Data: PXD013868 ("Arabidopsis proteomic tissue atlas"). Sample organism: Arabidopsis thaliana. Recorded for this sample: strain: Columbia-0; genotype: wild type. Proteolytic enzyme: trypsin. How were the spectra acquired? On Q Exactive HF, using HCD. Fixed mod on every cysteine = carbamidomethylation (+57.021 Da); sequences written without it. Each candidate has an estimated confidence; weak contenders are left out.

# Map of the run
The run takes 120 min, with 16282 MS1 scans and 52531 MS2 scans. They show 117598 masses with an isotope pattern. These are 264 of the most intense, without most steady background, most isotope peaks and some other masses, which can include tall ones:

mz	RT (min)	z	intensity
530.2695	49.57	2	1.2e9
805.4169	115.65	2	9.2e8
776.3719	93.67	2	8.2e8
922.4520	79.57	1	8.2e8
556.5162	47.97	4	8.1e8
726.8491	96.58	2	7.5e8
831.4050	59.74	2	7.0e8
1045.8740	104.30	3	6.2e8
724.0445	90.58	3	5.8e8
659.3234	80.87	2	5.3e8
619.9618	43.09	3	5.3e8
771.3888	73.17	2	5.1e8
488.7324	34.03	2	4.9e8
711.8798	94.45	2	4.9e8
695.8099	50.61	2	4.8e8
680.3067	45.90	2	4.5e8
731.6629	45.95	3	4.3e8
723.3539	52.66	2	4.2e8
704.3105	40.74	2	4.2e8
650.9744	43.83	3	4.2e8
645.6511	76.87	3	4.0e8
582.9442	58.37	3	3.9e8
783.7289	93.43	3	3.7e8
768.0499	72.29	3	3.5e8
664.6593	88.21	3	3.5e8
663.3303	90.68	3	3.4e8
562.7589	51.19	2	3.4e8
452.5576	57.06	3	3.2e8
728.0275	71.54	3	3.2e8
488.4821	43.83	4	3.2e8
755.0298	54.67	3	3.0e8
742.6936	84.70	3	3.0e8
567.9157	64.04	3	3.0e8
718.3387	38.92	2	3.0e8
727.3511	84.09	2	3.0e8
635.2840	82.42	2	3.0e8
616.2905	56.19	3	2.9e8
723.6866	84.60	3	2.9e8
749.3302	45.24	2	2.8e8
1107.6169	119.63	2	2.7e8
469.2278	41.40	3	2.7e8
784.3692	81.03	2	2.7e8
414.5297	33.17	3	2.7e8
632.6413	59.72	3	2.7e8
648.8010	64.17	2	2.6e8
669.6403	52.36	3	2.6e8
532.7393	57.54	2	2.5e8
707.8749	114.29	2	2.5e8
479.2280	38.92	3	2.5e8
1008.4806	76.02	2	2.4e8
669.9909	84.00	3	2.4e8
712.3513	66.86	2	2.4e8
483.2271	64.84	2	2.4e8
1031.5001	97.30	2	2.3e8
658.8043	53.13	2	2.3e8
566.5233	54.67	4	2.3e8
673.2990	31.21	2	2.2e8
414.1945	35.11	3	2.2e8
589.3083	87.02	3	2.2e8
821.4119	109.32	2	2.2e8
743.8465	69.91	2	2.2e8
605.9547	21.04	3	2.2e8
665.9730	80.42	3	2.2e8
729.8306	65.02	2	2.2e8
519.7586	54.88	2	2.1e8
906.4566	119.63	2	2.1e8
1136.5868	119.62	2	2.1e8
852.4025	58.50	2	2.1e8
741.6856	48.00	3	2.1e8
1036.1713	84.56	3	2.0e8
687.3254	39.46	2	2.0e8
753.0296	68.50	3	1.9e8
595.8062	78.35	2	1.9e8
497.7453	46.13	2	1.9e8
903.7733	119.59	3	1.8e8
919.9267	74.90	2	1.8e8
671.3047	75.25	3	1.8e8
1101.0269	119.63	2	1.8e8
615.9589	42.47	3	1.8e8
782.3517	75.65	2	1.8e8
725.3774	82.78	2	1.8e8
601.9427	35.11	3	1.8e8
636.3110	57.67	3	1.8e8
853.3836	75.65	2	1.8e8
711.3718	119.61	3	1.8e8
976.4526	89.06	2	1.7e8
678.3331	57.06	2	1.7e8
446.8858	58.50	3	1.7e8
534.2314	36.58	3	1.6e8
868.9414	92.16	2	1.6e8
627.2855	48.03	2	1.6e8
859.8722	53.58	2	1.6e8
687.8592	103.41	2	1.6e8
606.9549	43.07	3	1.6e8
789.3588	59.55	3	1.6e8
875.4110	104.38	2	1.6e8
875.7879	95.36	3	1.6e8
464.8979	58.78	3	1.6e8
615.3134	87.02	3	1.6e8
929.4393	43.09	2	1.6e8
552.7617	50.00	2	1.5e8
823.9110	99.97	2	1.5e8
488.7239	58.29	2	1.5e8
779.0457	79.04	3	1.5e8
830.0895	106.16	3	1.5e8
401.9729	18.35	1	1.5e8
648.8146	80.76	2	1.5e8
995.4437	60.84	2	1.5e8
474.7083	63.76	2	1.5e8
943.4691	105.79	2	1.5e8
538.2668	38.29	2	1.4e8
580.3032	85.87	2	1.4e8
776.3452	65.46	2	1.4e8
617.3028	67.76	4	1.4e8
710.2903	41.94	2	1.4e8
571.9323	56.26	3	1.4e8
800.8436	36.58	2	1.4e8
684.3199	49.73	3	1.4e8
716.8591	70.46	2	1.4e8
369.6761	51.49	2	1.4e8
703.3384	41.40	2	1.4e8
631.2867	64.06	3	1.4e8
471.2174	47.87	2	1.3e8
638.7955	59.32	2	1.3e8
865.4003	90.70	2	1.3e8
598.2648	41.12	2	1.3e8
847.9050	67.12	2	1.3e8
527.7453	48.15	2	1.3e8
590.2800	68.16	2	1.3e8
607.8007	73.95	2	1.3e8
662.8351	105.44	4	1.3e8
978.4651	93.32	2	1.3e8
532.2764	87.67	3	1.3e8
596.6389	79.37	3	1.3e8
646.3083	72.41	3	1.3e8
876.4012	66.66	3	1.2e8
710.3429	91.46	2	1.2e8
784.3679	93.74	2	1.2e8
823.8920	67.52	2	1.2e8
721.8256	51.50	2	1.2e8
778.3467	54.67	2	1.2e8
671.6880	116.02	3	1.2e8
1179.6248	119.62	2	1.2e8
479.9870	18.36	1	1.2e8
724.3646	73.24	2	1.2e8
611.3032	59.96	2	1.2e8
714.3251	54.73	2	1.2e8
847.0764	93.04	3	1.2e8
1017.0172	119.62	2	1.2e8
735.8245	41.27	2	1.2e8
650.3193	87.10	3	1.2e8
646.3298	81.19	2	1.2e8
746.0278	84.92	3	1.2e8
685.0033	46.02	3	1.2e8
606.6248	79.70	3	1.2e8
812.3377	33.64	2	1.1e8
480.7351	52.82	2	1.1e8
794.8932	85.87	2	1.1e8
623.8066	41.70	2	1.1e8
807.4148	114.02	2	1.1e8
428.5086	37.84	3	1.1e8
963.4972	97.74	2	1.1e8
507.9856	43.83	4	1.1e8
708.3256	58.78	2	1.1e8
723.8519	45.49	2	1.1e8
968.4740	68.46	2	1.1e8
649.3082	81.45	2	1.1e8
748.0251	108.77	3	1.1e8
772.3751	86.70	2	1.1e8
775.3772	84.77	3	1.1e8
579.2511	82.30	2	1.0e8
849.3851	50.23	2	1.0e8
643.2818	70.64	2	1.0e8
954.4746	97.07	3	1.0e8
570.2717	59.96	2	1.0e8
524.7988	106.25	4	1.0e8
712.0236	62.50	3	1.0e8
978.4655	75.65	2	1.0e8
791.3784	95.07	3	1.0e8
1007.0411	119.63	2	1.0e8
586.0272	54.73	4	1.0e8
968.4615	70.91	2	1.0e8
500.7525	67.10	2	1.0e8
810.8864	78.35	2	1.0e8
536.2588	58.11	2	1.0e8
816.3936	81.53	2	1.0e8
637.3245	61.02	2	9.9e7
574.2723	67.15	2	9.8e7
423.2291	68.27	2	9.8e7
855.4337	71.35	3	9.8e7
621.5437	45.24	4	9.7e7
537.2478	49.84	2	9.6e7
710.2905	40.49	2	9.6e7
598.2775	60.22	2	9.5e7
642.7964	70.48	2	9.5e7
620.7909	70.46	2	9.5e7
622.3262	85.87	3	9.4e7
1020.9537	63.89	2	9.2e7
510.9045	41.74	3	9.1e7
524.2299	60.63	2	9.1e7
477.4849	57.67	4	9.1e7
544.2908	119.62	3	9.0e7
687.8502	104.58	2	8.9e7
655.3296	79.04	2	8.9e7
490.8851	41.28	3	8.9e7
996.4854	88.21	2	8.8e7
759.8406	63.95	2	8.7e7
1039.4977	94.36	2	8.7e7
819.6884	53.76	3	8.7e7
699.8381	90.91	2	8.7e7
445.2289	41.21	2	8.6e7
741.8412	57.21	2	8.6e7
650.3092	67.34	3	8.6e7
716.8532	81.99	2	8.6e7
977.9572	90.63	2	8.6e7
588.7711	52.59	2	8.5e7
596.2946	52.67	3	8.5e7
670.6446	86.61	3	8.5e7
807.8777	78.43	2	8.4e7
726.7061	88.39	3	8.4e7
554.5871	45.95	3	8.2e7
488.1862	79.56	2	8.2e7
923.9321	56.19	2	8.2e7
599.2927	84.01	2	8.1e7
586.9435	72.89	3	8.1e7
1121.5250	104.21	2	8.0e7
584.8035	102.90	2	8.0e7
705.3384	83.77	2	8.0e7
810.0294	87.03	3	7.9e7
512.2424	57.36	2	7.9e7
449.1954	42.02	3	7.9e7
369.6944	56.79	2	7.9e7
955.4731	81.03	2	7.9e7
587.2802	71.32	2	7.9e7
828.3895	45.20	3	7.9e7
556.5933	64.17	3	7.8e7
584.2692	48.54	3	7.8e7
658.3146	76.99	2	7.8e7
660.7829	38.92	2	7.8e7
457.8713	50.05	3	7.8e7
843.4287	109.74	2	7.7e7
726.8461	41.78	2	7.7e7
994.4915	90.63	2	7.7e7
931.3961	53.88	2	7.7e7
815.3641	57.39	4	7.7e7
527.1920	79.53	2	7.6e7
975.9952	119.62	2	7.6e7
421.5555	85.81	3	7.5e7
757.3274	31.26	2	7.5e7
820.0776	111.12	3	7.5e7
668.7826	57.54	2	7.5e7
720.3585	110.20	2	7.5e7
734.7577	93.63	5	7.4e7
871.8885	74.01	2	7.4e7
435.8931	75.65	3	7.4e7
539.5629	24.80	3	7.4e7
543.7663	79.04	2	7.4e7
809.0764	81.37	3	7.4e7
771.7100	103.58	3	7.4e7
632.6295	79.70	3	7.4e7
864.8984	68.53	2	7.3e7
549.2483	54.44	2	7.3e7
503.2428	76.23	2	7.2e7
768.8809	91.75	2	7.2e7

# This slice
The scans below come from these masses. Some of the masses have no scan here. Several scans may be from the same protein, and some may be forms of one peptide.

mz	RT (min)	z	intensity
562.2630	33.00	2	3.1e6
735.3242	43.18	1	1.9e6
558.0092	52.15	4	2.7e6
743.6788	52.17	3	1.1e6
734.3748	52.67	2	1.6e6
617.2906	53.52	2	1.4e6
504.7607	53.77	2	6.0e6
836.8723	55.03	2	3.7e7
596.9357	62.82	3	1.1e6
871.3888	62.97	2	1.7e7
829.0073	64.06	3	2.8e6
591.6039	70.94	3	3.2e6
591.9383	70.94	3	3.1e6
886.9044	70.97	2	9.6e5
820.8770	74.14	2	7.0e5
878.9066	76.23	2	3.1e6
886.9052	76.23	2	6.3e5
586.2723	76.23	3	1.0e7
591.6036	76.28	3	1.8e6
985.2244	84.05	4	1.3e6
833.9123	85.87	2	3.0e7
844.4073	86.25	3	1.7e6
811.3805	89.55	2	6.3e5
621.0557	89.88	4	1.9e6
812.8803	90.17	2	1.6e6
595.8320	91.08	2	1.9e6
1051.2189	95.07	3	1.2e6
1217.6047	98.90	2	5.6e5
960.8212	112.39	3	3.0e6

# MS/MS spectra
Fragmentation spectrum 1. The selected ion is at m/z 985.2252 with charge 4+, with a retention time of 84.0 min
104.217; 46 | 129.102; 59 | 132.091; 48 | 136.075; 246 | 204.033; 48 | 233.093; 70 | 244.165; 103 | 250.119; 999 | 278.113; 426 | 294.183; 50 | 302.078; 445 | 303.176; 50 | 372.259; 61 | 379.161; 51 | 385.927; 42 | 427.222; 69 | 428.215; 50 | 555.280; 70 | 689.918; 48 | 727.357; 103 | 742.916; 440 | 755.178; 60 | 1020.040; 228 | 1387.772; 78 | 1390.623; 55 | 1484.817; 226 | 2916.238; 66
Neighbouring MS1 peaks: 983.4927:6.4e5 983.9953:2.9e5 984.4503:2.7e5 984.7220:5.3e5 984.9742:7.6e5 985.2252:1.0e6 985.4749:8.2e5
Identified fragments: y2 (244.17) | y3 (372.26) | y13 (1387.77) | y14 (1484.82) | y14++ (742.92) | y19++ (1020.04) | b2 (278.11) | b3 (379.16) | y1-H2O (129.10) | a2 (250.12) | int(PPV) (294.18) | int(TVEP) (427.22) | int(PTVEQ) (555.28) | imm(Y) (136.08)
Proposed peptides:
1. NYTENDGFDVHFETVEPTVEQPPVSQSM[+15.9949]SGLLKPK with an M+2 precursor	55%
From: Phospholipid scramblase (At2g04940, A0A654EWZ5), if the peptide is right

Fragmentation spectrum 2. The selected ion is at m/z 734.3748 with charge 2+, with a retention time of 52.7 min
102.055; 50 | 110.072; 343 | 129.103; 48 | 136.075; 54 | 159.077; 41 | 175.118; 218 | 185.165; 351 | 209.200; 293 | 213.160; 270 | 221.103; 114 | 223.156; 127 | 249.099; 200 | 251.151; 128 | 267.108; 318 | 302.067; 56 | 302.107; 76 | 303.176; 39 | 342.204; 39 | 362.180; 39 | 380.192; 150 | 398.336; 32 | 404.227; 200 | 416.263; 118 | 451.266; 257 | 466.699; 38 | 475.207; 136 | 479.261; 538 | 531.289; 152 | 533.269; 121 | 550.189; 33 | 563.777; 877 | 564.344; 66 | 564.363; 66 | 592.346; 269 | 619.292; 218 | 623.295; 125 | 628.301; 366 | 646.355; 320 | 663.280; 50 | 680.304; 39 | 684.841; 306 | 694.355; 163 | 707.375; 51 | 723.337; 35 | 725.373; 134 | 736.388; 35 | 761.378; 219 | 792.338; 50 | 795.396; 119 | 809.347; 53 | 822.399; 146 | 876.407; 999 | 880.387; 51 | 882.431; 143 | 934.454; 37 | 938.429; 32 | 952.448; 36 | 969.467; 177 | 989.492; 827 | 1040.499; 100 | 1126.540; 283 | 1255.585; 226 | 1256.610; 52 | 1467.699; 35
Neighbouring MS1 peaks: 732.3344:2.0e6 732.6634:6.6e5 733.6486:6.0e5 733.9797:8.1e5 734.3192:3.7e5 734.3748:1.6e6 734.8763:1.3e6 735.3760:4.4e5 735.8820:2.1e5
Identified fragments: y1 (175.12) | y2 (303.18) | y3 (404.23) | y4 (533.27) | y5 (646.36) | y6 (761.38) | y7 (876.41) | y8 (989.49) | y9 (1126.54) | y9++ (563.78) | y10 (1255.59) | y10++ (628.30) | y11++ (684.84) | b2 (213.16) | b3 (342.20) | b4 (479.26) | b5 (592.35) | b6 (707.38) | b7 (822.40) | y10-H2O++ (619.29) | a2 (185.17) | a4 (451.27) | precursor-H2O++ (725.37) | int(HI-CO) (223.16) | int(EH-H2O) (249.10) | int(HI) (251.15) | int(EH) (267.11) | int(LEH-H2O) (362.18) | int(LEH) (380.19) | imm(E) (102.06) | imm(H) (110.07)
Proposed peptides:
1. VLEHIDDIETQR	99%
From: Pumilio homolog 4 (APUM4, Q9SS47)

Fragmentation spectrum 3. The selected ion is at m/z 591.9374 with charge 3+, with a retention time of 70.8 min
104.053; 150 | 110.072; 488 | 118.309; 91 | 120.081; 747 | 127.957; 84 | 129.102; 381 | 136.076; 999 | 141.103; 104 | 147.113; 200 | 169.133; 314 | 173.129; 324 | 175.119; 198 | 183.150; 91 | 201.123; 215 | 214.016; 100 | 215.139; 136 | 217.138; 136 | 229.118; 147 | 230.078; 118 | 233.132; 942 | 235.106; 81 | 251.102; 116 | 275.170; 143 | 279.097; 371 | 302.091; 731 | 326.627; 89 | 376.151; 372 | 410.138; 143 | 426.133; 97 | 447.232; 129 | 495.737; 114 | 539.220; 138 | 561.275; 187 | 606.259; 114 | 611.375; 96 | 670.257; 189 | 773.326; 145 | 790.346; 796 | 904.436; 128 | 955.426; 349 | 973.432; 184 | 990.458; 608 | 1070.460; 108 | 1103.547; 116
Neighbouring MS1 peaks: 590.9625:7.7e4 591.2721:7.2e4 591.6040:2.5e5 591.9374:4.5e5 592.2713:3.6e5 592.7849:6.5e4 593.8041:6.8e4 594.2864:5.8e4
Identified fragments: y1 (147.11) | y3 (447.23) | y4 (561.28) | y6 (790.35) | y8 (990.46) | y8++ (495.74) | y9 (1103.55) | b3 (376.15) | b4 (539.22) | b5 (670.26) | y1-H2O (129.10) | y6-NH3 (773.33) | y8-NH3 (973.43) | b5-CH4SO (606.26) | a2 (233.13) | int(IS-CO) (173.13) | int(IS) (201.12) | int(ID) (229.12) | int(ND) (230.08) | int(DY-CO) (251.10) | int(DY) (279.10) | int(DYM) (410.14) | imm(M) (104.05) | imm(H) (110.07) | imm(Y) (136.08)
Proposed peptides:
1. M[+15.9949]IDYMISINDNHYK with an M+1 precursor	98%
From: AP-4 complex subunit epsilon (At1g31730, Q8L7A9)

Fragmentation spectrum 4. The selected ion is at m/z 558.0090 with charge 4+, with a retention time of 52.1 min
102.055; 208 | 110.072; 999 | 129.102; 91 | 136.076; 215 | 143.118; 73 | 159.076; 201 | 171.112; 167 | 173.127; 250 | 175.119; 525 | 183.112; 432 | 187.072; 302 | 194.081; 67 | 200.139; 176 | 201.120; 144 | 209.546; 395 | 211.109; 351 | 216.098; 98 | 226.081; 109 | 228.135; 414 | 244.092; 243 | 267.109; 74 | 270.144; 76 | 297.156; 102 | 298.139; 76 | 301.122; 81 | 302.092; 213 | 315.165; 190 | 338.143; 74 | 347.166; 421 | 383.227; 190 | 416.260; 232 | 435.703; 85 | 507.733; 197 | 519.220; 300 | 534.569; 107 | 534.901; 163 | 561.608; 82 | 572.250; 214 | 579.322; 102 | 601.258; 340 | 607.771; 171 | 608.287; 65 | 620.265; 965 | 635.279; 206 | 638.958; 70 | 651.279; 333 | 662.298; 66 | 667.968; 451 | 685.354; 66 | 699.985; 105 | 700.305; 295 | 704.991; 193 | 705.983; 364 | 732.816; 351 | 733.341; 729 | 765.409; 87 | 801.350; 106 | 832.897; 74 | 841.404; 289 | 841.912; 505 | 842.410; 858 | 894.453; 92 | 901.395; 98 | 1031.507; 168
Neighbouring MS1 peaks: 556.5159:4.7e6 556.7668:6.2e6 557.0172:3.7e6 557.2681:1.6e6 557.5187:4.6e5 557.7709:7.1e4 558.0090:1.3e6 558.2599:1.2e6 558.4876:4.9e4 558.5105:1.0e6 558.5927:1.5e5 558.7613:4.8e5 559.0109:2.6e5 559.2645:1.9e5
Identified fragments: y1 (175.12) | y3 (347.17) | y5 (519.22) | y6 (620.27) | y7 (733.34) | y8++ (435.70) | y10++ (507.73) | y11++ (572.25) | y12++ (607.77) | y13++ (651.28) | y14++ (732.82) | y15++ (801.35) | y15+++ (534.57) | y17++ (901.40) | y17+++ (601.26) | y18+++ (638.96) | y19+++ (667.97) | y20+++ (705.98) | b2 (228.14) | b3 (315.17) | b11++ (608.29) | b2-NH3 (211.11) | b3-H2O (297.16) | b3-NH3 (298.14) | a2 (200.14) | int(SA) (159.08) | int(EG) (187.07) | int(EH) (267.11) | int(AEH) (338.14) | imm(E) (102.06) | imm(H) (110.07) | imm(Y) (136.08) | y15+++ iso1 (534.90)
Proposed peptides:
1. LNSLAEHYSAEGSHLTGDGDR	99%
From: Pumilio homolog 4 (APUM4, Q9SS47)

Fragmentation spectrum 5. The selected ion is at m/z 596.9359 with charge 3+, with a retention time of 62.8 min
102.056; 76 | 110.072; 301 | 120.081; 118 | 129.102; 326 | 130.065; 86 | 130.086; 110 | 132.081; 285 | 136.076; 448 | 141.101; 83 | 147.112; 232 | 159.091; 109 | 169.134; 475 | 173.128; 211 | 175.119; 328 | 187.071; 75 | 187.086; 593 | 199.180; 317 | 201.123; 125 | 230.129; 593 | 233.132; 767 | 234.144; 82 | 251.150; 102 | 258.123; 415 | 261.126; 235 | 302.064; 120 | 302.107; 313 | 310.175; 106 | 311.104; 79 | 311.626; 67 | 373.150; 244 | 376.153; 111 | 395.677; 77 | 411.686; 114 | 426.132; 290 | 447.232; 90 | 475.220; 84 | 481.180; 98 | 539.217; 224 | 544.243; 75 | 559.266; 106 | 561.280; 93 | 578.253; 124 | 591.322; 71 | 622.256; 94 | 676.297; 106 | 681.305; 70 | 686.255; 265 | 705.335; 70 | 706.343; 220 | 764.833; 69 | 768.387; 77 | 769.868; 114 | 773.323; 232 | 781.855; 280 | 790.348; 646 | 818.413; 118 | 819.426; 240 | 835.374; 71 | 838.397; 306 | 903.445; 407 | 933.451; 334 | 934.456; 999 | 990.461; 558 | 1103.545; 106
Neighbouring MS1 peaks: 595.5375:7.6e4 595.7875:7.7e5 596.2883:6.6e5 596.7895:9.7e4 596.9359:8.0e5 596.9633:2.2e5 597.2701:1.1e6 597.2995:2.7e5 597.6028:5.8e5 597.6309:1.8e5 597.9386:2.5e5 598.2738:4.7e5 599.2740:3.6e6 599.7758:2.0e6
Identified fragments: y1 (147.11) | y2 (310.18) | y3 (447.23) | y4 (561.28) | y5 (676.30) | y6 (790.35) | y6++ (395.68) | y8 (990.46) | y9 (1103.55) | y12++ (764.83) | b2 (261.13) | b3 (376.15) | b4 (539.22) | b5 (686.26) | y1-H2O (129.10) | y1-NH3 (130.09) | y4-NH3 (544.24) | y6-NH3 (773.32) | b4-CH4SO (475.22) | b5-CH4SO (622.26) | a2 (233.13) | int(DYM[+15.9949]) (426.13) | int(NDNH) (481.18) | imm(H) (110.07) | imm(Y) (136.08)
Proposed peptides:
1. M[+15.9949]IDYM[+15.9949]ISINDNHYK	99%
From: AP-4 complex subunit epsilon (At1g31730, Q8L7A9)

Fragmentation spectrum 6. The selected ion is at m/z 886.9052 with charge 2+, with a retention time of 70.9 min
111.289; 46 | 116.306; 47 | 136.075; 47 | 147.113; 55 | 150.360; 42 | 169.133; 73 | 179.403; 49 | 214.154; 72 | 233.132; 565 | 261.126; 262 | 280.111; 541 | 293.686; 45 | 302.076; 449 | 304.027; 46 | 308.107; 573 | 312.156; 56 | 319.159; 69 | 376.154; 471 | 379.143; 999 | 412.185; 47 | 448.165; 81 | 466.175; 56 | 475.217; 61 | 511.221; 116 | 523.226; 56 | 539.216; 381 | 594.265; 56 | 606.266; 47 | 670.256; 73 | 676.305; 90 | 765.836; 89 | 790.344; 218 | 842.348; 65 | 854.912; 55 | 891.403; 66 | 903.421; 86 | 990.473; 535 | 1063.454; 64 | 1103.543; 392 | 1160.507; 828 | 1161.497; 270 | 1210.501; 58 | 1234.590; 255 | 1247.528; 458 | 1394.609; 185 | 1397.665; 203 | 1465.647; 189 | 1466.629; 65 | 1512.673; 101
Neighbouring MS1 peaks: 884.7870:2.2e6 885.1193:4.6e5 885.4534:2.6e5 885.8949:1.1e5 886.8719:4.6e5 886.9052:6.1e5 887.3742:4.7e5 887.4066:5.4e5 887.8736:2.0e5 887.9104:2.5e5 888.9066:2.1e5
Compared with scan 5, this peptide measures about 15.99 Da lighter. The peaks in common include that scan's b2, b3, b4, y1, y5, y6, y8 and y9. Moved by the same mass: that scan's b5 to 670.26.
Identified fragments: y1 (147.11) | y5 (676.31) | y6 (790.34) | y7 (903.42) | y8 (990.47) | y9 (1103.54) | y10 (1234.59) | y11 (1397.67) | y12 (1512.67) | b2 (261.13) | b3 (376.15) | b4 (539.22) | b5 (670.26) | b3-CH4SO (312.16) | b4-CH4SO (475.22) | a2 (233.13) | a4 (511.22) | imm(Y) (136.08)
Proposed peptides:
1. M[+15.9949]IDYMISINDNHYK	99%
From: AP-4 complex subunit epsilon (At1g31730, Q8L7A9)

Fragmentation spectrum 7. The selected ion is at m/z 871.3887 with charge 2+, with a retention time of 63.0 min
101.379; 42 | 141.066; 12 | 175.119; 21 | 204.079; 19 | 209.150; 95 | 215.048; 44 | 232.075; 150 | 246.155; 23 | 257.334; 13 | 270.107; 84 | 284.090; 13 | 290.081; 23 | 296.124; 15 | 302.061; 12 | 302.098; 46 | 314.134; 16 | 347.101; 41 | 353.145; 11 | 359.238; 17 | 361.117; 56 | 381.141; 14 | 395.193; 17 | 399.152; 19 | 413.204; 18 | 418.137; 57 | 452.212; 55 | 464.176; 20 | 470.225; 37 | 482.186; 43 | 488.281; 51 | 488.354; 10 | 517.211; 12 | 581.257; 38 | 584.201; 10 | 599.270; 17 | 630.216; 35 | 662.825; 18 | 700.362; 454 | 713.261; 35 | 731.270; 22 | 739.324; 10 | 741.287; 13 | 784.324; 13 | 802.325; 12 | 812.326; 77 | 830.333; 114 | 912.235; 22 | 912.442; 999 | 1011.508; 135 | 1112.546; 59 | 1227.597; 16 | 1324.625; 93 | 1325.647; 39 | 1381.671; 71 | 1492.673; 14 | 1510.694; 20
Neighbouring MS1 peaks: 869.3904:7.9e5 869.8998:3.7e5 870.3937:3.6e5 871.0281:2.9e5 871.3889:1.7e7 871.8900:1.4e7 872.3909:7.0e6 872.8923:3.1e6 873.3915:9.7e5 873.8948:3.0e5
Identified fragments: y1 (175.12) | y2 (246.16) | y3 (359.24) | y4 (488.28) | y6 (700.36) | y8 (912.44) | y9 (1011.51) | y10 (1112.55) | y11 (1227.60) | y12 (1324.63) | y12++ (662.83) | y13 (1381.67) | y14 (1510.69) | b2 (232.08) | b3 (361.12) | b4 (418.14) | b6 (630.22) | b7 (731.27) | b8 (830.33) | y14-H2O (1492.67) | b7-H2O (713.26) | b8-H2O (812.33) | a2 (204.08) | int(GPD) (270.11) | int(CE) (290.08) | int(PDT-H2O) (296.12) | int(PDT) (314.13) | int(CEG) (347.10) | int(EGPD) (399.15) | int(PDTV) (413.20)
Proposed peptides:
1. ACEGPDTVPDPDELAR	99%
From: Flavonol 3-O-glucosyltransferase UGT89B1 (UGT89B1, Q9C9B0)

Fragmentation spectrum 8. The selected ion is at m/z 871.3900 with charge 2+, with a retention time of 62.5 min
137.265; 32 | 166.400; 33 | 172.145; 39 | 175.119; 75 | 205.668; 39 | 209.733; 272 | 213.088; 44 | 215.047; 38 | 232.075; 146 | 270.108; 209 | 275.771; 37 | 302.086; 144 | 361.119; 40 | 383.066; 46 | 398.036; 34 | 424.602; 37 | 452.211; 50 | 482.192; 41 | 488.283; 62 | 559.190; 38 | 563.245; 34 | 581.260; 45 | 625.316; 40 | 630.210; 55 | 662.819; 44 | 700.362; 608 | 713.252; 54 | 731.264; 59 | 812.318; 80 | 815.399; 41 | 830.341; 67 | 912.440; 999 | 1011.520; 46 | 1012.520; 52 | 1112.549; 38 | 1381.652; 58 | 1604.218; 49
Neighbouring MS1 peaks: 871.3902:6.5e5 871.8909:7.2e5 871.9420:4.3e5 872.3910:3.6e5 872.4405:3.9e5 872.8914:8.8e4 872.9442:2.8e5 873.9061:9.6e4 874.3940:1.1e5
The same precursor as scan 7. The peaks in common include scan 7's y1, y4, y6, y8, y9, y10, y12++ and y13.
Identified fragments: y1 (175.12) | y4 (488.28) | y6 (700.36) | y7 (815.40) | y8 (912.44) | y9 (1011.52) | y10 (1112.55) | y12++ (662.82) | y13 (1381.65) | b2 (232.08) | b3 (361.12) | b6 (630.21) | b7 (731.26) | b8 (830.34) | b7-H2O (713.25) | b8-H2O (812.32) | int(PD) (213.09) | int(GPD) (270.11) | y9 iso1 (1012.52)
Proposed peptides:
1. ACEGPDTVPDPDELAR	99%
From: Flavonol 3-O-glucosyltransferase UGT89B1 (UGT89B1, Q9C9B0)

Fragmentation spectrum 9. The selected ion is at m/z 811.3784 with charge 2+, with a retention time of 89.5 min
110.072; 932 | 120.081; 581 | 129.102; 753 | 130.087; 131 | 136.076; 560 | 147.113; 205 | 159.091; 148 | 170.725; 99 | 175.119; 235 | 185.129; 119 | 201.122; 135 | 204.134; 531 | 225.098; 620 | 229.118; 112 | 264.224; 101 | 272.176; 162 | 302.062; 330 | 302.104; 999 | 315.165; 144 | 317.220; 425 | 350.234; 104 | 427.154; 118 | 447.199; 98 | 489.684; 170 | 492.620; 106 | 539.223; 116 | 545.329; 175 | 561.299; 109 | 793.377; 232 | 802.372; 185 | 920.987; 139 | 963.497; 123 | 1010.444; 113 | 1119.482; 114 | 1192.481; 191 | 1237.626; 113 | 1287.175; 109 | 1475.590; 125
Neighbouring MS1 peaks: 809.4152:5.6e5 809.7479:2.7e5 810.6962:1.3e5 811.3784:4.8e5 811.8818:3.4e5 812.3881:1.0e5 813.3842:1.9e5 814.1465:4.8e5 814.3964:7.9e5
Identified fragments: y1 (147.11) | y2 (204.13) | y3 (317.22) | y5 (545.33) | b2 (225.10) | b4 (427.15) | b9++ (489.68) | b10++ (539.22) | y1-H2O (129.10) | y1-NH3 (130.09) | precursor-H2O++ (802.37) | int(DI-CO) (201.12) | int(DI) (229.12) | imm(H) (110.07) | imm(Y) (136.08)
Proposed peptides:
1. HSSDAYDMAVDILGK	99%
From: Pentatricopeptide repeat-containing protein At3g04130, mitochondrial (At3g04130, Q9M8W9)

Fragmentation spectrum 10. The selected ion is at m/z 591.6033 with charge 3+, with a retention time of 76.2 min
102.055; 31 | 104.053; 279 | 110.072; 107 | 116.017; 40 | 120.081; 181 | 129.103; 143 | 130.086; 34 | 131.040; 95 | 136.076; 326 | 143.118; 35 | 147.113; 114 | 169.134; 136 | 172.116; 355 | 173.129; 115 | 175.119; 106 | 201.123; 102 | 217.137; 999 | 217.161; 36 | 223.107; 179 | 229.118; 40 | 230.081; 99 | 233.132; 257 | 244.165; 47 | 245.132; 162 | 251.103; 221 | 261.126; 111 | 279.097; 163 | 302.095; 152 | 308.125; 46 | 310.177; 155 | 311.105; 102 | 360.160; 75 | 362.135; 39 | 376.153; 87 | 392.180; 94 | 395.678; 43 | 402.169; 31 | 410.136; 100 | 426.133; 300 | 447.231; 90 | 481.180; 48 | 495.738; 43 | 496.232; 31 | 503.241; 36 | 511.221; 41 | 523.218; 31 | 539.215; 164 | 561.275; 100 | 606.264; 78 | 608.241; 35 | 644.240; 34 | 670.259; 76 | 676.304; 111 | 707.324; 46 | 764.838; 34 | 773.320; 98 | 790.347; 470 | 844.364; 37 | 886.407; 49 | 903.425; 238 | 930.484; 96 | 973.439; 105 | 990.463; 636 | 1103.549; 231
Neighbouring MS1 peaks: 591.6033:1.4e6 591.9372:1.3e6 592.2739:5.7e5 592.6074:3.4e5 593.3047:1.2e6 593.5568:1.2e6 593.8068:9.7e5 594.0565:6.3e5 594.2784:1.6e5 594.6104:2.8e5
Same neutral mass as scan 6, at another charge, but 5 min later. A modification may sit on another residue here, which would move the fragments between the two sites. Recurring here: scan 6's b5, y1, y5, y6, y7, y8 and y9.
Identified fragments: y1 (147.11) | y2 (310.18) | y3 (447.23) | y4 (561.28) | y5 (676.30) | y6 (790.35) | y6++ (395.68) | y7 (903.43) | y8 (990.46) | y8++ (495.74) | y9 (1103.55) | y11++ (707.32) | y12++ (764.84) | b2 (245.13) | b3 (360.16) | b4 (523.22) | b5 (670.26) | y1-H2O (129.10) | y1-NH3 (130.09) | y6-NH3 (773.32) | y7-NH3 (886.41) | y8-NH3 (973.44) | a2 (217.14) | int(IS-CO) (173.13) | int(IS) (201.12) | int(ID) (229.12) | int(M[+15.9949]I-CO) (233.13) | int(DY-CO) (251.10) | int(M[+15.9949]I) (261.13) | int(DY) (279.10) | int(YM[+15.9949]) (311.11) | int(IDY) (392.18) | int(DYM[+15.9949]) (426.13) | int(NDNH) (481.18) | int(YM[+15.9949]IS) (511.22) | int(IDYM[+15.9949]) (539.22) | imm(M) (104.05) | imm(H) (110.07) | imm(Y) (136.08)
Proposed peptides:
1. MIDYM[+15.9949]ISINDNHYK	95%
From: AP-4 complex subunit epsilon (At1g31730, Q8L7A9)

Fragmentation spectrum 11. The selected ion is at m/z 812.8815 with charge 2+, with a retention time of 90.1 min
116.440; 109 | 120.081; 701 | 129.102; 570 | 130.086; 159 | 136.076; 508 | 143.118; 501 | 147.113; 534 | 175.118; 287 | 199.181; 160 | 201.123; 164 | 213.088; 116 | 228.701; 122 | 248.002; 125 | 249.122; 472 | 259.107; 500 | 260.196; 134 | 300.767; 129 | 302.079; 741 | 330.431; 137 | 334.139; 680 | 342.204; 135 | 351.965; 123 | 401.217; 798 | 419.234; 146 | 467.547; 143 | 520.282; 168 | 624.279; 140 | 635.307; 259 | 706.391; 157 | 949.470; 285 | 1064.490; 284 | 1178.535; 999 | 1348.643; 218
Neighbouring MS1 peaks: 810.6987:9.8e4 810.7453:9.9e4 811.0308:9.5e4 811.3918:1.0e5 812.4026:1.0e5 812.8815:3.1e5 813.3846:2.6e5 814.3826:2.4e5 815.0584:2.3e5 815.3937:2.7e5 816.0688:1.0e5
Identified fragments: y1 (147.11) | y2 (260.20) | y4 (520.28) | y5 (635.31) | y8 (949.47) | y9 (1064.49) | y10 (1178.54) | y12 (1348.64) | b3 (334.14) | y1-H2O (129.10) | y1-NH3 (130.09) | b2-H2O (259.11) | a2 (249.12) | imm(F) (120.08)
Proposed peptides:
1. EFGINDSNLDEMIK	99%
From: Calcium-dependent protein kinase 12 (CPK12, Q42396)

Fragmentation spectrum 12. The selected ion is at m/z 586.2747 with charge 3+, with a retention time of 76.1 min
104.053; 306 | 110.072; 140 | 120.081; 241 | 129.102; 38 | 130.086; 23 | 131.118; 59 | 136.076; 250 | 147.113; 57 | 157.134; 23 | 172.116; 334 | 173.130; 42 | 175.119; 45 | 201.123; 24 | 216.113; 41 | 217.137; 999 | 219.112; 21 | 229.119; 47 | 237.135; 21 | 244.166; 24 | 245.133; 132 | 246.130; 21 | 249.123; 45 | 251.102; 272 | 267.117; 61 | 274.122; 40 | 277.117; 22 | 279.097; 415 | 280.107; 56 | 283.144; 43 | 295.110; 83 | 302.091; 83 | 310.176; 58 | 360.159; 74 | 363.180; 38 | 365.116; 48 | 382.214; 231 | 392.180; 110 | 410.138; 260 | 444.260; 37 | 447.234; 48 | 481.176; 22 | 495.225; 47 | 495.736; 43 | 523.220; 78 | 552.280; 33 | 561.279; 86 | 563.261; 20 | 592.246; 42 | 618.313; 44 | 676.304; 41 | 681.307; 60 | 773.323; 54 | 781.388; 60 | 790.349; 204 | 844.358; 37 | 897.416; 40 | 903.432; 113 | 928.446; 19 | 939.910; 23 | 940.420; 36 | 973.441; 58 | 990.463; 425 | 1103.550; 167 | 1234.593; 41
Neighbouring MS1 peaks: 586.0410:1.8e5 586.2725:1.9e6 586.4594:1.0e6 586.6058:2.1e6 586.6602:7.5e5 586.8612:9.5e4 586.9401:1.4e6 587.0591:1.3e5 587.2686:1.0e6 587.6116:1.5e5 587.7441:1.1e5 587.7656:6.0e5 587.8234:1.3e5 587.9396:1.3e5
Against scan 10, the neutral mass is about 15.99 Da lighter. Recurring here: that scan's y3, y4, y5, y6, y7, y8, y8++ and y9.
Identified fragments: y1 (147.11) | y2 (310.18) | y3 (447.23) | y4 (561.28) | y5 (676.30) | y6 (790.35) | y7 (903.43) | y8 (990.46) | y8++ (495.74) | y9 (1103.55) | y9++ (552.28) | y10 (1234.59) | b2 (245.13) | b3 (360.16) | b4 (523.22) | y1-H2O (129.10) | y1-NH3 (130.09) | y6-NH3 (773.32) | y8-NH3 (973.44) | a2 (217.14) | a4 (495.23) | int(IS-CO) (173.13) | int(IS) (201.12) | int(ID) (229.12) | int(DY-CO) (251.10) | int(YM-CO) (267.12) | int(DY) (279.10) | int(YM) (295.11) | int(IDY) (392.18) | int(DYM) (410.14) | int(NDNH) (481.18) | imm(M) (104.05) | imm(H) (110.07) | imm(Y) (136.08)
Proposed peptides:
1. MIDYMISINDNHYK	99%
From: AP-4 complex subunit epsilon (At1g31730, Q8L7A9)

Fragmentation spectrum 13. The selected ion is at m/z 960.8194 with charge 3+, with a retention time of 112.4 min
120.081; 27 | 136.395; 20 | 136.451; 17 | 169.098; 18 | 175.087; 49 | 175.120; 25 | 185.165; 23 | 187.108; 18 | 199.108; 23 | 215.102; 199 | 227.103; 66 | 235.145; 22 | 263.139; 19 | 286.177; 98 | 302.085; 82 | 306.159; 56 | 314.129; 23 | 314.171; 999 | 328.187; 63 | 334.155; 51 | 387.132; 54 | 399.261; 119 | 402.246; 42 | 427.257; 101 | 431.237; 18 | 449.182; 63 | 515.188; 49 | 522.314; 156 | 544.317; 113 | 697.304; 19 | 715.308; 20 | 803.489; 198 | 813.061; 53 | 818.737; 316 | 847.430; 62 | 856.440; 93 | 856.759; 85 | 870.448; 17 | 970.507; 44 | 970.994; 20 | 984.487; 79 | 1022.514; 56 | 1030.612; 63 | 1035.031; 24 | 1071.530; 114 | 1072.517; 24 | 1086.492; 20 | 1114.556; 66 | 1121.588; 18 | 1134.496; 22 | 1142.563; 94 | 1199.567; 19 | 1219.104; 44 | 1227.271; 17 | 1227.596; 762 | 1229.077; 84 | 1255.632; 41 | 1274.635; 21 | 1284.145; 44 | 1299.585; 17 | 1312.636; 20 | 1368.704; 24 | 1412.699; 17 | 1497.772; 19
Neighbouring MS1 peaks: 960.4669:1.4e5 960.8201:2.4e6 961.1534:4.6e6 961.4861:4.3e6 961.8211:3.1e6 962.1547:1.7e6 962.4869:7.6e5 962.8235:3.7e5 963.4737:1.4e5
Identified fragments: y1 (175.12) | y3 (431.24) | y4 (544.32) | y7 (847.43) | y8 (984.49) | y9 (1071.53) | y10 (1142.56) | y11 (1255.63) | y12 (1368.70) | y13 (1497.77) | y15++ (870.45) | y17++ (970.51) | y19++ (1114.56) | y21++ (1227.60) | y22++ (1284.15) | b2 (215.10) | b3 (314.17) | b4 (427.26) | y21-NH3++ (1219.10) | a2 (187.11) | a3 (286.18) | a4 (399.26) | int(PE-CO) (199.11) | int(PE) (227.10) | int(DVL) (328.19) | int(PEC) (387.13) | int(PECQSL) (715.31)
Proposed peptides:
1. VDVLPECQSLIEELLASHSTDLQQR	99%
From: AP-4 complex subunit epsilon (At1g31730, Q8L7A9)

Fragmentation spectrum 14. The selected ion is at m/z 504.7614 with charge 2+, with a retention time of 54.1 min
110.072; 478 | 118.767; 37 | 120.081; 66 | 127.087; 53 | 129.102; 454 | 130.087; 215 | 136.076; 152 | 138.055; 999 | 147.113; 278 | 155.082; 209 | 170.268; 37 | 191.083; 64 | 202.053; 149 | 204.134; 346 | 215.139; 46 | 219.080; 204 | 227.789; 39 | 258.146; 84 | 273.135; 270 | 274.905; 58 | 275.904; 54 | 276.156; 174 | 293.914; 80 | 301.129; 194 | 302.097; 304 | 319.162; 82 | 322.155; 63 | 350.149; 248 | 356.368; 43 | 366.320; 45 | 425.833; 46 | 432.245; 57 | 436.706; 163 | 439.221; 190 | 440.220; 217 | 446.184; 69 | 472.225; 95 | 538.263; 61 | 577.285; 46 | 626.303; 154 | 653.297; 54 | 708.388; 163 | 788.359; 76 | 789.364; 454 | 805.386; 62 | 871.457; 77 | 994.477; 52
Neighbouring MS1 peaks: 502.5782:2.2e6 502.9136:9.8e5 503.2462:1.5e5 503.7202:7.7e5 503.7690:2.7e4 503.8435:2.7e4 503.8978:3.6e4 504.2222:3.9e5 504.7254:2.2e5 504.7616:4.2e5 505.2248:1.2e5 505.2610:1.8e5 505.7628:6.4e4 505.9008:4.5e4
Identified fragments: y1 (147.11) | y2 (204.13) | y3 (319.16) | y4 (432.25) | y6 (708.39) | y7 (871.46) | b2 (301.13) | b6 (805.39) | y1-H2O (129.10) | y1-NH3 (130.09) | b3-H2O (446.18) | a2 (273.14) | int(YYL) (440.22) | imm(H) (110.07) | imm(Y) (136.08)
Proposed peptides:
1. HYYLLDGK	99%
From: Early nodulin-like protein 17 (ENODL17, Q39131)

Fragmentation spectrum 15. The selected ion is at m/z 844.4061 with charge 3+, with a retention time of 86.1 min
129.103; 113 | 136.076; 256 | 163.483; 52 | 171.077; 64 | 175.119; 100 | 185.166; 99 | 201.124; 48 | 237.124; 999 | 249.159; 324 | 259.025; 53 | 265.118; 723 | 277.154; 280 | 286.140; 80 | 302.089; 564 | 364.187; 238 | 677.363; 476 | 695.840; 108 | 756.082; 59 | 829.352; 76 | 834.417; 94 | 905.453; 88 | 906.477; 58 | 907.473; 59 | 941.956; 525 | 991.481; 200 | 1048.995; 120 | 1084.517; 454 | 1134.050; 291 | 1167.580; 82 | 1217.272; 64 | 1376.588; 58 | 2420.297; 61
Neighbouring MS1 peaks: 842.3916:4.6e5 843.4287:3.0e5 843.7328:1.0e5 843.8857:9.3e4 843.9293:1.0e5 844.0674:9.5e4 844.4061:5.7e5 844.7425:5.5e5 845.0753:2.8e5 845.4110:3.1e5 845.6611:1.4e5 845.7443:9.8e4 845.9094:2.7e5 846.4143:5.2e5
Identified fragments: y1 (175.12) | y5 (677.36) | y12++ (695.84) | y16++ (941.96) | y17++ (991.48) | y18++ (1049.00) | y19++ (1084.52) | y20++ (1134.05) | b2 (265.12) | b3 (364.19) | a2 (237.12) | int(YL-CO) (249.16) | int(YL) (277.15) | int(VAD) (286.14) | imm(Y) (136.08)
Proposed peptides:
1. TYVADVSEYLGSNSPRDPYLER	90%
From: Plant intracellular Ras-group-related LRR protein 9 (PIRL9, Q8VYG9)

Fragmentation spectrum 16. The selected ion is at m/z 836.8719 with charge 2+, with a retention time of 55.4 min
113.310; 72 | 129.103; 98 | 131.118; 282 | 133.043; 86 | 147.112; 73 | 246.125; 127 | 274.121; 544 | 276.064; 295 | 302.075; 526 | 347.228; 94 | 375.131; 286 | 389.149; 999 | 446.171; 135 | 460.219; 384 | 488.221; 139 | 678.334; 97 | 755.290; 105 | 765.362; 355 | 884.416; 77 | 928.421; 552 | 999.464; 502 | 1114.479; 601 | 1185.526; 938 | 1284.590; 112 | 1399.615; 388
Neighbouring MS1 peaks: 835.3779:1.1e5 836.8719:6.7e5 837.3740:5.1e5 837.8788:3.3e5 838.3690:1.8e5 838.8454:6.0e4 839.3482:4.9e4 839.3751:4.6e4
Identified fragments: y1 (147.11) | y3 (347.23) | y6 (678.33) | y7 (765.36) | y8 (928.42) | y9 (999.46) | y10 (1114.48) | y11 (1185.53) | y12 (1284.59) | y13 (1399.62) | b2 (274.12) | b3 (389.15) | b4 (488.22) | y1-H2O (129.10) | a2 (246.13) | a4 (460.22) | int(CD) (276.06) | int(CDV) (375.13) | int(CDVA) (446.17) | imm(C(cam)) (133.04)
Proposed peptides:
1. LCDVADAYSSDETVK	99%
From: AP-4 complex subunit epsilon (At1g31730, Q8L7A9)

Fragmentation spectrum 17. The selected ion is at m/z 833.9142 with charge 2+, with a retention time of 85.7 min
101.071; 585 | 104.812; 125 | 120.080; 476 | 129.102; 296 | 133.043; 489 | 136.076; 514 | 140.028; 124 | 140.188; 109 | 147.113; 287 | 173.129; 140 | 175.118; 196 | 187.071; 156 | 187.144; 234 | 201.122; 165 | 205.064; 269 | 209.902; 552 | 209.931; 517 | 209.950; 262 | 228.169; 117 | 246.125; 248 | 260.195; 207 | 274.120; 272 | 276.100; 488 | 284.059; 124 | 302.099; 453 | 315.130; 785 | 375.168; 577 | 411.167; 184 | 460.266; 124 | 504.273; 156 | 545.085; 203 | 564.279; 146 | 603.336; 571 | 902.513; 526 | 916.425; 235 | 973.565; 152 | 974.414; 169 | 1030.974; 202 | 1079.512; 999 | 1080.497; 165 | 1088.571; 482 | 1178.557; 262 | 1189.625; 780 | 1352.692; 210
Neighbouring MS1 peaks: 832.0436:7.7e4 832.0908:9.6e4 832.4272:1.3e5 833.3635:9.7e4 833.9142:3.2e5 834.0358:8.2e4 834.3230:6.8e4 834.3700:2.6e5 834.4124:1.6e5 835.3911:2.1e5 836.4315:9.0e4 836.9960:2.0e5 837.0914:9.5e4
Identified fragments: y1 (147.11) | y2 (260.20) | y4 (504.27) | y5 (603.34) | y8 (902.51) | y9 (973.57) | y10 (1088.57) | y11 (1189.63) | y12 (1352.69) | b2 (187.07) | b3 (315.13) | y1-H2O (129.10) | imm(Q) (101.07) | imm(Y) (136.08)
Proposed peptides:
1. ADQYTDASLVVDELK	99%
From: Flavonol 3-O-glucosyltransferase UGT89B1 (UGT89B1, Q9C9B0)

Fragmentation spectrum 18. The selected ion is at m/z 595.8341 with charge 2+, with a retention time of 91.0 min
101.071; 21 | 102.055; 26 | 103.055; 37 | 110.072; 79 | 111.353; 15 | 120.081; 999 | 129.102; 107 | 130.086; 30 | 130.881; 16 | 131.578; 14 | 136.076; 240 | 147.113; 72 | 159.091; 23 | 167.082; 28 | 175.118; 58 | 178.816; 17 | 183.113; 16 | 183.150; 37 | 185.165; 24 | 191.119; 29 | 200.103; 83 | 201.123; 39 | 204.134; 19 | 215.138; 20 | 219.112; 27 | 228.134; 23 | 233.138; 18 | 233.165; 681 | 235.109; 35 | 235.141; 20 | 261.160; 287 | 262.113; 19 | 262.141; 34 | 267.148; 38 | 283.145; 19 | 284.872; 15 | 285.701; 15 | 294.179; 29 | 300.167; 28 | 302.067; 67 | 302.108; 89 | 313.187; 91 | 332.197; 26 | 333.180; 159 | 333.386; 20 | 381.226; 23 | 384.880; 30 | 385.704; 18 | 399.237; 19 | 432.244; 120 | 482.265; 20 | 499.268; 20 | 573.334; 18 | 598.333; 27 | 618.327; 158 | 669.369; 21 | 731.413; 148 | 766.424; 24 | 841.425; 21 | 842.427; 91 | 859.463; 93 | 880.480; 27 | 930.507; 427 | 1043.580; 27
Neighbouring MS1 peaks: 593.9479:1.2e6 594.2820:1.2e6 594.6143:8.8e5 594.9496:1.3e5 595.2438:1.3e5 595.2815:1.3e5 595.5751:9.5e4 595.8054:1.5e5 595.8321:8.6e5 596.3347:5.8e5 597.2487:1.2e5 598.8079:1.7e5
Identified fragments: y1 (147.11) | y2 (262.14) | y3 (333.18) | y4 (432.24) | y5 (618.33) | y6 (731.41) | y7 (859.46) | y8 (930.51) | y9 (1043.58) | b2 (261.16) | b3 (332.20) | b5 (573.33) | y1-H2O (129.10) | y1-NH3 (130.09) | y7-NH3 (842.43) | a2 (233.17) | int(AQ) (200.10) | int(LAQ) (313.19) | int(LWV) (399.24) | int(AQLW) (499.27) | imm(Q) (101.07) | imm(F) (120.08) | imm(W) (159.09)
Proposed peptides:
1. FLAQLWVADK	99%
From: Phospholipid scramblase (At2g04940, A0A654EWZ5)

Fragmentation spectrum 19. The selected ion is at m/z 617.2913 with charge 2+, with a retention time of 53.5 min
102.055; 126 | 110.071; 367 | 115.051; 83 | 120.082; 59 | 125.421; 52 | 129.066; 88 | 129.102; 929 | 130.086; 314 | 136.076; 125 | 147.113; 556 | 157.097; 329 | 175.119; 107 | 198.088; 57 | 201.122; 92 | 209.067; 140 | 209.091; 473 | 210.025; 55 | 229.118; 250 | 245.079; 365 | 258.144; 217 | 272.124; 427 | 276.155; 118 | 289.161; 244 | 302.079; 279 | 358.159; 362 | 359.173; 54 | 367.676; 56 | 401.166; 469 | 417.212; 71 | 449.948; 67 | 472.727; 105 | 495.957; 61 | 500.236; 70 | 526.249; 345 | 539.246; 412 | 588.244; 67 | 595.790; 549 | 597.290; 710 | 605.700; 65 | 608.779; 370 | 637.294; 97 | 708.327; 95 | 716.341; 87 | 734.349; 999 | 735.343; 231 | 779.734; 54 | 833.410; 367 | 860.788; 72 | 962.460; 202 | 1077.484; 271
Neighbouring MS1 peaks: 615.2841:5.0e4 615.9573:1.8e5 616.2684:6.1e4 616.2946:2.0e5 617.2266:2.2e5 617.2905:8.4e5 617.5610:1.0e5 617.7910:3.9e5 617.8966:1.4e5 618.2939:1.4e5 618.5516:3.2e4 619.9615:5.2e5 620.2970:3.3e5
Identified fragments: y1 (147.11) | y2 (276.16) | y4 (526.25) | y5 (597.29) | y6 (734.35) | y6++ (367.68) | y7 (833.41) | y7++ (417.21) | y8 (962.46) | y9 (1077.48) | y9++ (539.25) | b1 (157.10) | b2 (272.12) | b3 (401.17) | b4 (500.24) | b5 (637.29) | b6 (708.33) | y1-NH3 (130.09) | y2-H2O (258.14) | y6-H2O (716.34) | y8-H2O++ (472.73) | a1 (129.10) | precursor-NH3++ (608.78) | int(EV-CO) (201.12) | int(EV) (229.12) | imm(E) (102.06) | imm(H) (110.07) | imm(Y) (136.08)
Proposed peptides:
1. [+43.0058]-LDEVHASYEK	90%
From: Plant intracellular Ras-group-related LRR protein 9 (PIRL9, Q8VYG9)

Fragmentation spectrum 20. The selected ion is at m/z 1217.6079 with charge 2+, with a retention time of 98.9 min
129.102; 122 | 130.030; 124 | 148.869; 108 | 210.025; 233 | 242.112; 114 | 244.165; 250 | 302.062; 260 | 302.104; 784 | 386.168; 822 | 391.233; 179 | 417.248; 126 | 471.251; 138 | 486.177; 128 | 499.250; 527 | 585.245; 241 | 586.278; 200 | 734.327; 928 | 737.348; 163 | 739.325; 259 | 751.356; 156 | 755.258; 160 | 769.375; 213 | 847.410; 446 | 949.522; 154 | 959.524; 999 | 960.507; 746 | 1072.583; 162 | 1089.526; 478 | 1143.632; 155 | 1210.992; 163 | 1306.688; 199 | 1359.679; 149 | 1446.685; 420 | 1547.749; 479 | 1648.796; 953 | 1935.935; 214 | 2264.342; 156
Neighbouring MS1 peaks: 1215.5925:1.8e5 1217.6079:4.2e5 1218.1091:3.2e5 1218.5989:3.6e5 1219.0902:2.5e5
Identified fragments: y3 (417.25) | y6 (734.33) | y7 (847.41) | y8 (960.51) | y9 (1089.53) | y12 (1359.68) | y13 (1446.69) | y14 (1547.75) | y15 (1648.80) | y18 (1935.94) | b4 (386.17) | b5 (499.25) | b6 (586.28) | b8-NH3 (769.38) | a5 (471.25)
Proposed peptides:
1. DVGNISSITTSNGVELLSDDELR	90%
From: Pumilio homolog 4 (APUM4, Q9SS47)

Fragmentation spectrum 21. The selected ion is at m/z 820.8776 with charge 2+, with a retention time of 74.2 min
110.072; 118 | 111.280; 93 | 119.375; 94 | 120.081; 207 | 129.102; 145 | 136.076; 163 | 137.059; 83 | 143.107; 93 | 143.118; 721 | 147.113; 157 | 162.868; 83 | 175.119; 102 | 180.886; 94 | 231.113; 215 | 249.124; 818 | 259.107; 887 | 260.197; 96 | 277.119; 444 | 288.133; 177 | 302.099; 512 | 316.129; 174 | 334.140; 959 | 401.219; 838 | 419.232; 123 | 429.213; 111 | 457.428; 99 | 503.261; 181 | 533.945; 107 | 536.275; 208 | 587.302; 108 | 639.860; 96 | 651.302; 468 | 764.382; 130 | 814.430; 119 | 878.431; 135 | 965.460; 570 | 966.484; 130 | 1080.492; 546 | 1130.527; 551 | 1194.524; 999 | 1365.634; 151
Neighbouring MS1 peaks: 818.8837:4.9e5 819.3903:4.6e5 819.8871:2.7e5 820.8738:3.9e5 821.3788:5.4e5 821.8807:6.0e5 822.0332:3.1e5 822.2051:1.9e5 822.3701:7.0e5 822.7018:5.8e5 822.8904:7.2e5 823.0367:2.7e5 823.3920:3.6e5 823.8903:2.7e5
Relative to scan 11, this peptide measures about 15.99 Da heavier. Shared peaks include scan 11's b3, y1 and y2. Moved by the same mass: that scan's y4 to 536.28, y5 to 651.30, y8 to 965.46, y9 to 1080.49, y10 to 1194.52.
Identified fragments: y1 (147.11) | y2 (260.20) | y4 (536.28) | y5 (651.30) | y6 (764.38) | y7 (878.43) | y8 (965.46) | y9 (1080.49) | y10 (1194.52) | b2 (277.12) | b3 (334.14) | y1-H2O (129.10) | y5-CH4SO (587.30) | y7-CH4SO (814.43) | y10-CH4SO (1130.53) | b2-H2O (259.11) | b3-H2O (316.13) | b4-H2O (429.21) | a2 (249.12) | imm(F) (120.08)
Proposed peptides:
1. EFGINDSNLDEM[+15.9949]IK	99%
From: Calcium-dependent protein kinase 12 (CPK12, Q42396)

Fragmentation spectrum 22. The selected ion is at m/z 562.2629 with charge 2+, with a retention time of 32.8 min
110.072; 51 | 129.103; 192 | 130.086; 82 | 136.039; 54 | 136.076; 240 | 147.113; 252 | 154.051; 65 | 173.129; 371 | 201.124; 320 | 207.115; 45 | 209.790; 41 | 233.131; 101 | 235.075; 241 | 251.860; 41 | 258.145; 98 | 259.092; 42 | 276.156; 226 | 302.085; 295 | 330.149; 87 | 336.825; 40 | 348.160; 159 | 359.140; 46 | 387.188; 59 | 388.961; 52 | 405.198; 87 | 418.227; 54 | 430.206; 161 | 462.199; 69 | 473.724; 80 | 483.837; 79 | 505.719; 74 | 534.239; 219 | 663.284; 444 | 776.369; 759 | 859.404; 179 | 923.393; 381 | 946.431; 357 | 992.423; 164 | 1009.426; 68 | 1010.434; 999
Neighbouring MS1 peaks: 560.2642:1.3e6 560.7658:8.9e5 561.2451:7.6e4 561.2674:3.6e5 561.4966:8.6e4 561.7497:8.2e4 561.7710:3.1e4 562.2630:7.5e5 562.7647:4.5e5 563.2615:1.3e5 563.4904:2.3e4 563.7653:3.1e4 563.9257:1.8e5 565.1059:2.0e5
Identified fragments: y1 (147.11) | y2 (276.16) | y3 (405.20) | y4 (534.24) | y5 (663.28) | y6 (776.37) | y7 (923.39) | y7++ (462.20) | y8 (1010.43) | y8++ (505.72) | b2 (201.12) | b3 (348.16) | y1-H2O (129.10) | y1-NH3 (130.09) | y2-H2O (258.15) | y3-H2O (387.19) | y7-CH4SO (859.40) | y7-CH4SO++ (430.21) | y8-CH4SO (946.43) | y8-H2O (992.42) | y8-CH4SO++ (473.72) | b3-H2O (330.15) | a2 (173.13) | int(SM[+15.9949]) (235.08) | int(EE) (259.09)
Proposed peptides:
1. ISM[+15.9949]LEEEEK	99%
From: Plant intracellular Ras-group-related LRR protein 9 (PIRL9, Q8VYG9)

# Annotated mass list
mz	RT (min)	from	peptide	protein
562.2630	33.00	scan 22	ISM[+15.9949]LEEEEK	PIRL9
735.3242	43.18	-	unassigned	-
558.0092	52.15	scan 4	LNSLAEHYSAEGSHLTGDGDR	APUM4
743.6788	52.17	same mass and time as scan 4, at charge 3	LNSLAEHYSAEGSHLTGDGDR	APUM4
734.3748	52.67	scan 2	VLEHIDDIETQR	APUM4
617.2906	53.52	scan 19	[+43.0058]-LDEVHASYEK	PIRL9
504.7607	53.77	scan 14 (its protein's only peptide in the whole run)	HYYLLDGK	ENODL17 (rests on one peptide)
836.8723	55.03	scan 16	LCDVADAYSSDETVK	At1g31730
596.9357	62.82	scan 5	M[+15.9949]IDYM[+15.9949]ISINDNHYK	At1g31730
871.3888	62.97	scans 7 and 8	ACEGPDTVPDPDELAR	UGT89B1
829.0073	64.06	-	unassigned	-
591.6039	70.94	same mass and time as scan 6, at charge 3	M[+15.9949]IDYMISINDNHYK	At1g31730
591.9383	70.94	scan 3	M[+15.9949]IDYMISINDNHYK with an M+1 precursor	At1g31730
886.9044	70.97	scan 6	M[+15.9949]IDYMISINDNHYK	At1g31730
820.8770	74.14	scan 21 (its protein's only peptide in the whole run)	EFGINDSNLDEM[+15.9949]IK	CPK12 (rests on one peptide)
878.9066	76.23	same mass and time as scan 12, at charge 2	MIDYMISINDNHYK	At1g31730
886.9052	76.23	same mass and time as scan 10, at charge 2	MIDYM[+15.9949]ISINDNHYK	At1g31730
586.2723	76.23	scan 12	MIDYMISINDNHYK	At1g31730
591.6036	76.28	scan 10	MIDYM[+15.9949]ISINDNHYK	At1g31730
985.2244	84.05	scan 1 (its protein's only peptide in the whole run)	NYTENDGFDVHFETVEPTVEQPPVSQSM[+15.9949]SGLLKPK with an M+2 precursor (uncertain)	Phospholipid scramblase (A0A654EWZ5), if the peptide is right (rests on one peptide)
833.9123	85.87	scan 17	ADQYTDASLVVDELK	UGT89B1
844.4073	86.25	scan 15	TYVADVSEYLGSNSPRDPYLER	PIRL9
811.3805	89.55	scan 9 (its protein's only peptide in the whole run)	HSSDAYDMAVDILGK	At3g04130 (rests on one peptide)
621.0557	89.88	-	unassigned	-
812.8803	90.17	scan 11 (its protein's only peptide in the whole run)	EFGINDSNLDEMIK	CPK12 (rests on one peptide)
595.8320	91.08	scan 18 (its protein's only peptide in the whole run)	FLAQLWVADK	Phospholipid scramblase (A0A654EWZ5) (rests on one peptide)
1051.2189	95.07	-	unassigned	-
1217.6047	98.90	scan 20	DVGNISSITTSNGVELLSDDELR	APUM4
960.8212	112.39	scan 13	VDVLPECQSLIEELLASHSTDLQQR	At1g31730

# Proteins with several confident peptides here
- Scans 2, 4 and 20: 3 peptides of Pumilio homolog 4 (APUM4, Q9SS47). These scans cover residues 86-108, 487-507 and 829-840 of its 1003 residues.
- Scans 3, 5, 6, 10, 12, 13 and 16: 3 peptides of AP-4 complex subunit epsilon (At1g31730, Q8L7A9). These scans cover residues 402-415, 526-540 and 561-585 of its 938 residues.
- Scans 7, 8 and 17: 2 peptides of Flavonol 3-O-glucosyltransferase UGT89B1 (UGT89B1, Q9C9B0). These scans cover residues 388-402 and 407-422 of its 473 residues.
- Scans 15, 19 and 22: 3 peptides of Plant intracellular Ras-group-related LRR protein 9 (PIRL9, Q8VYG9). These scans cover residues 143-152, 444-452 and 476-497 of its 499 residues.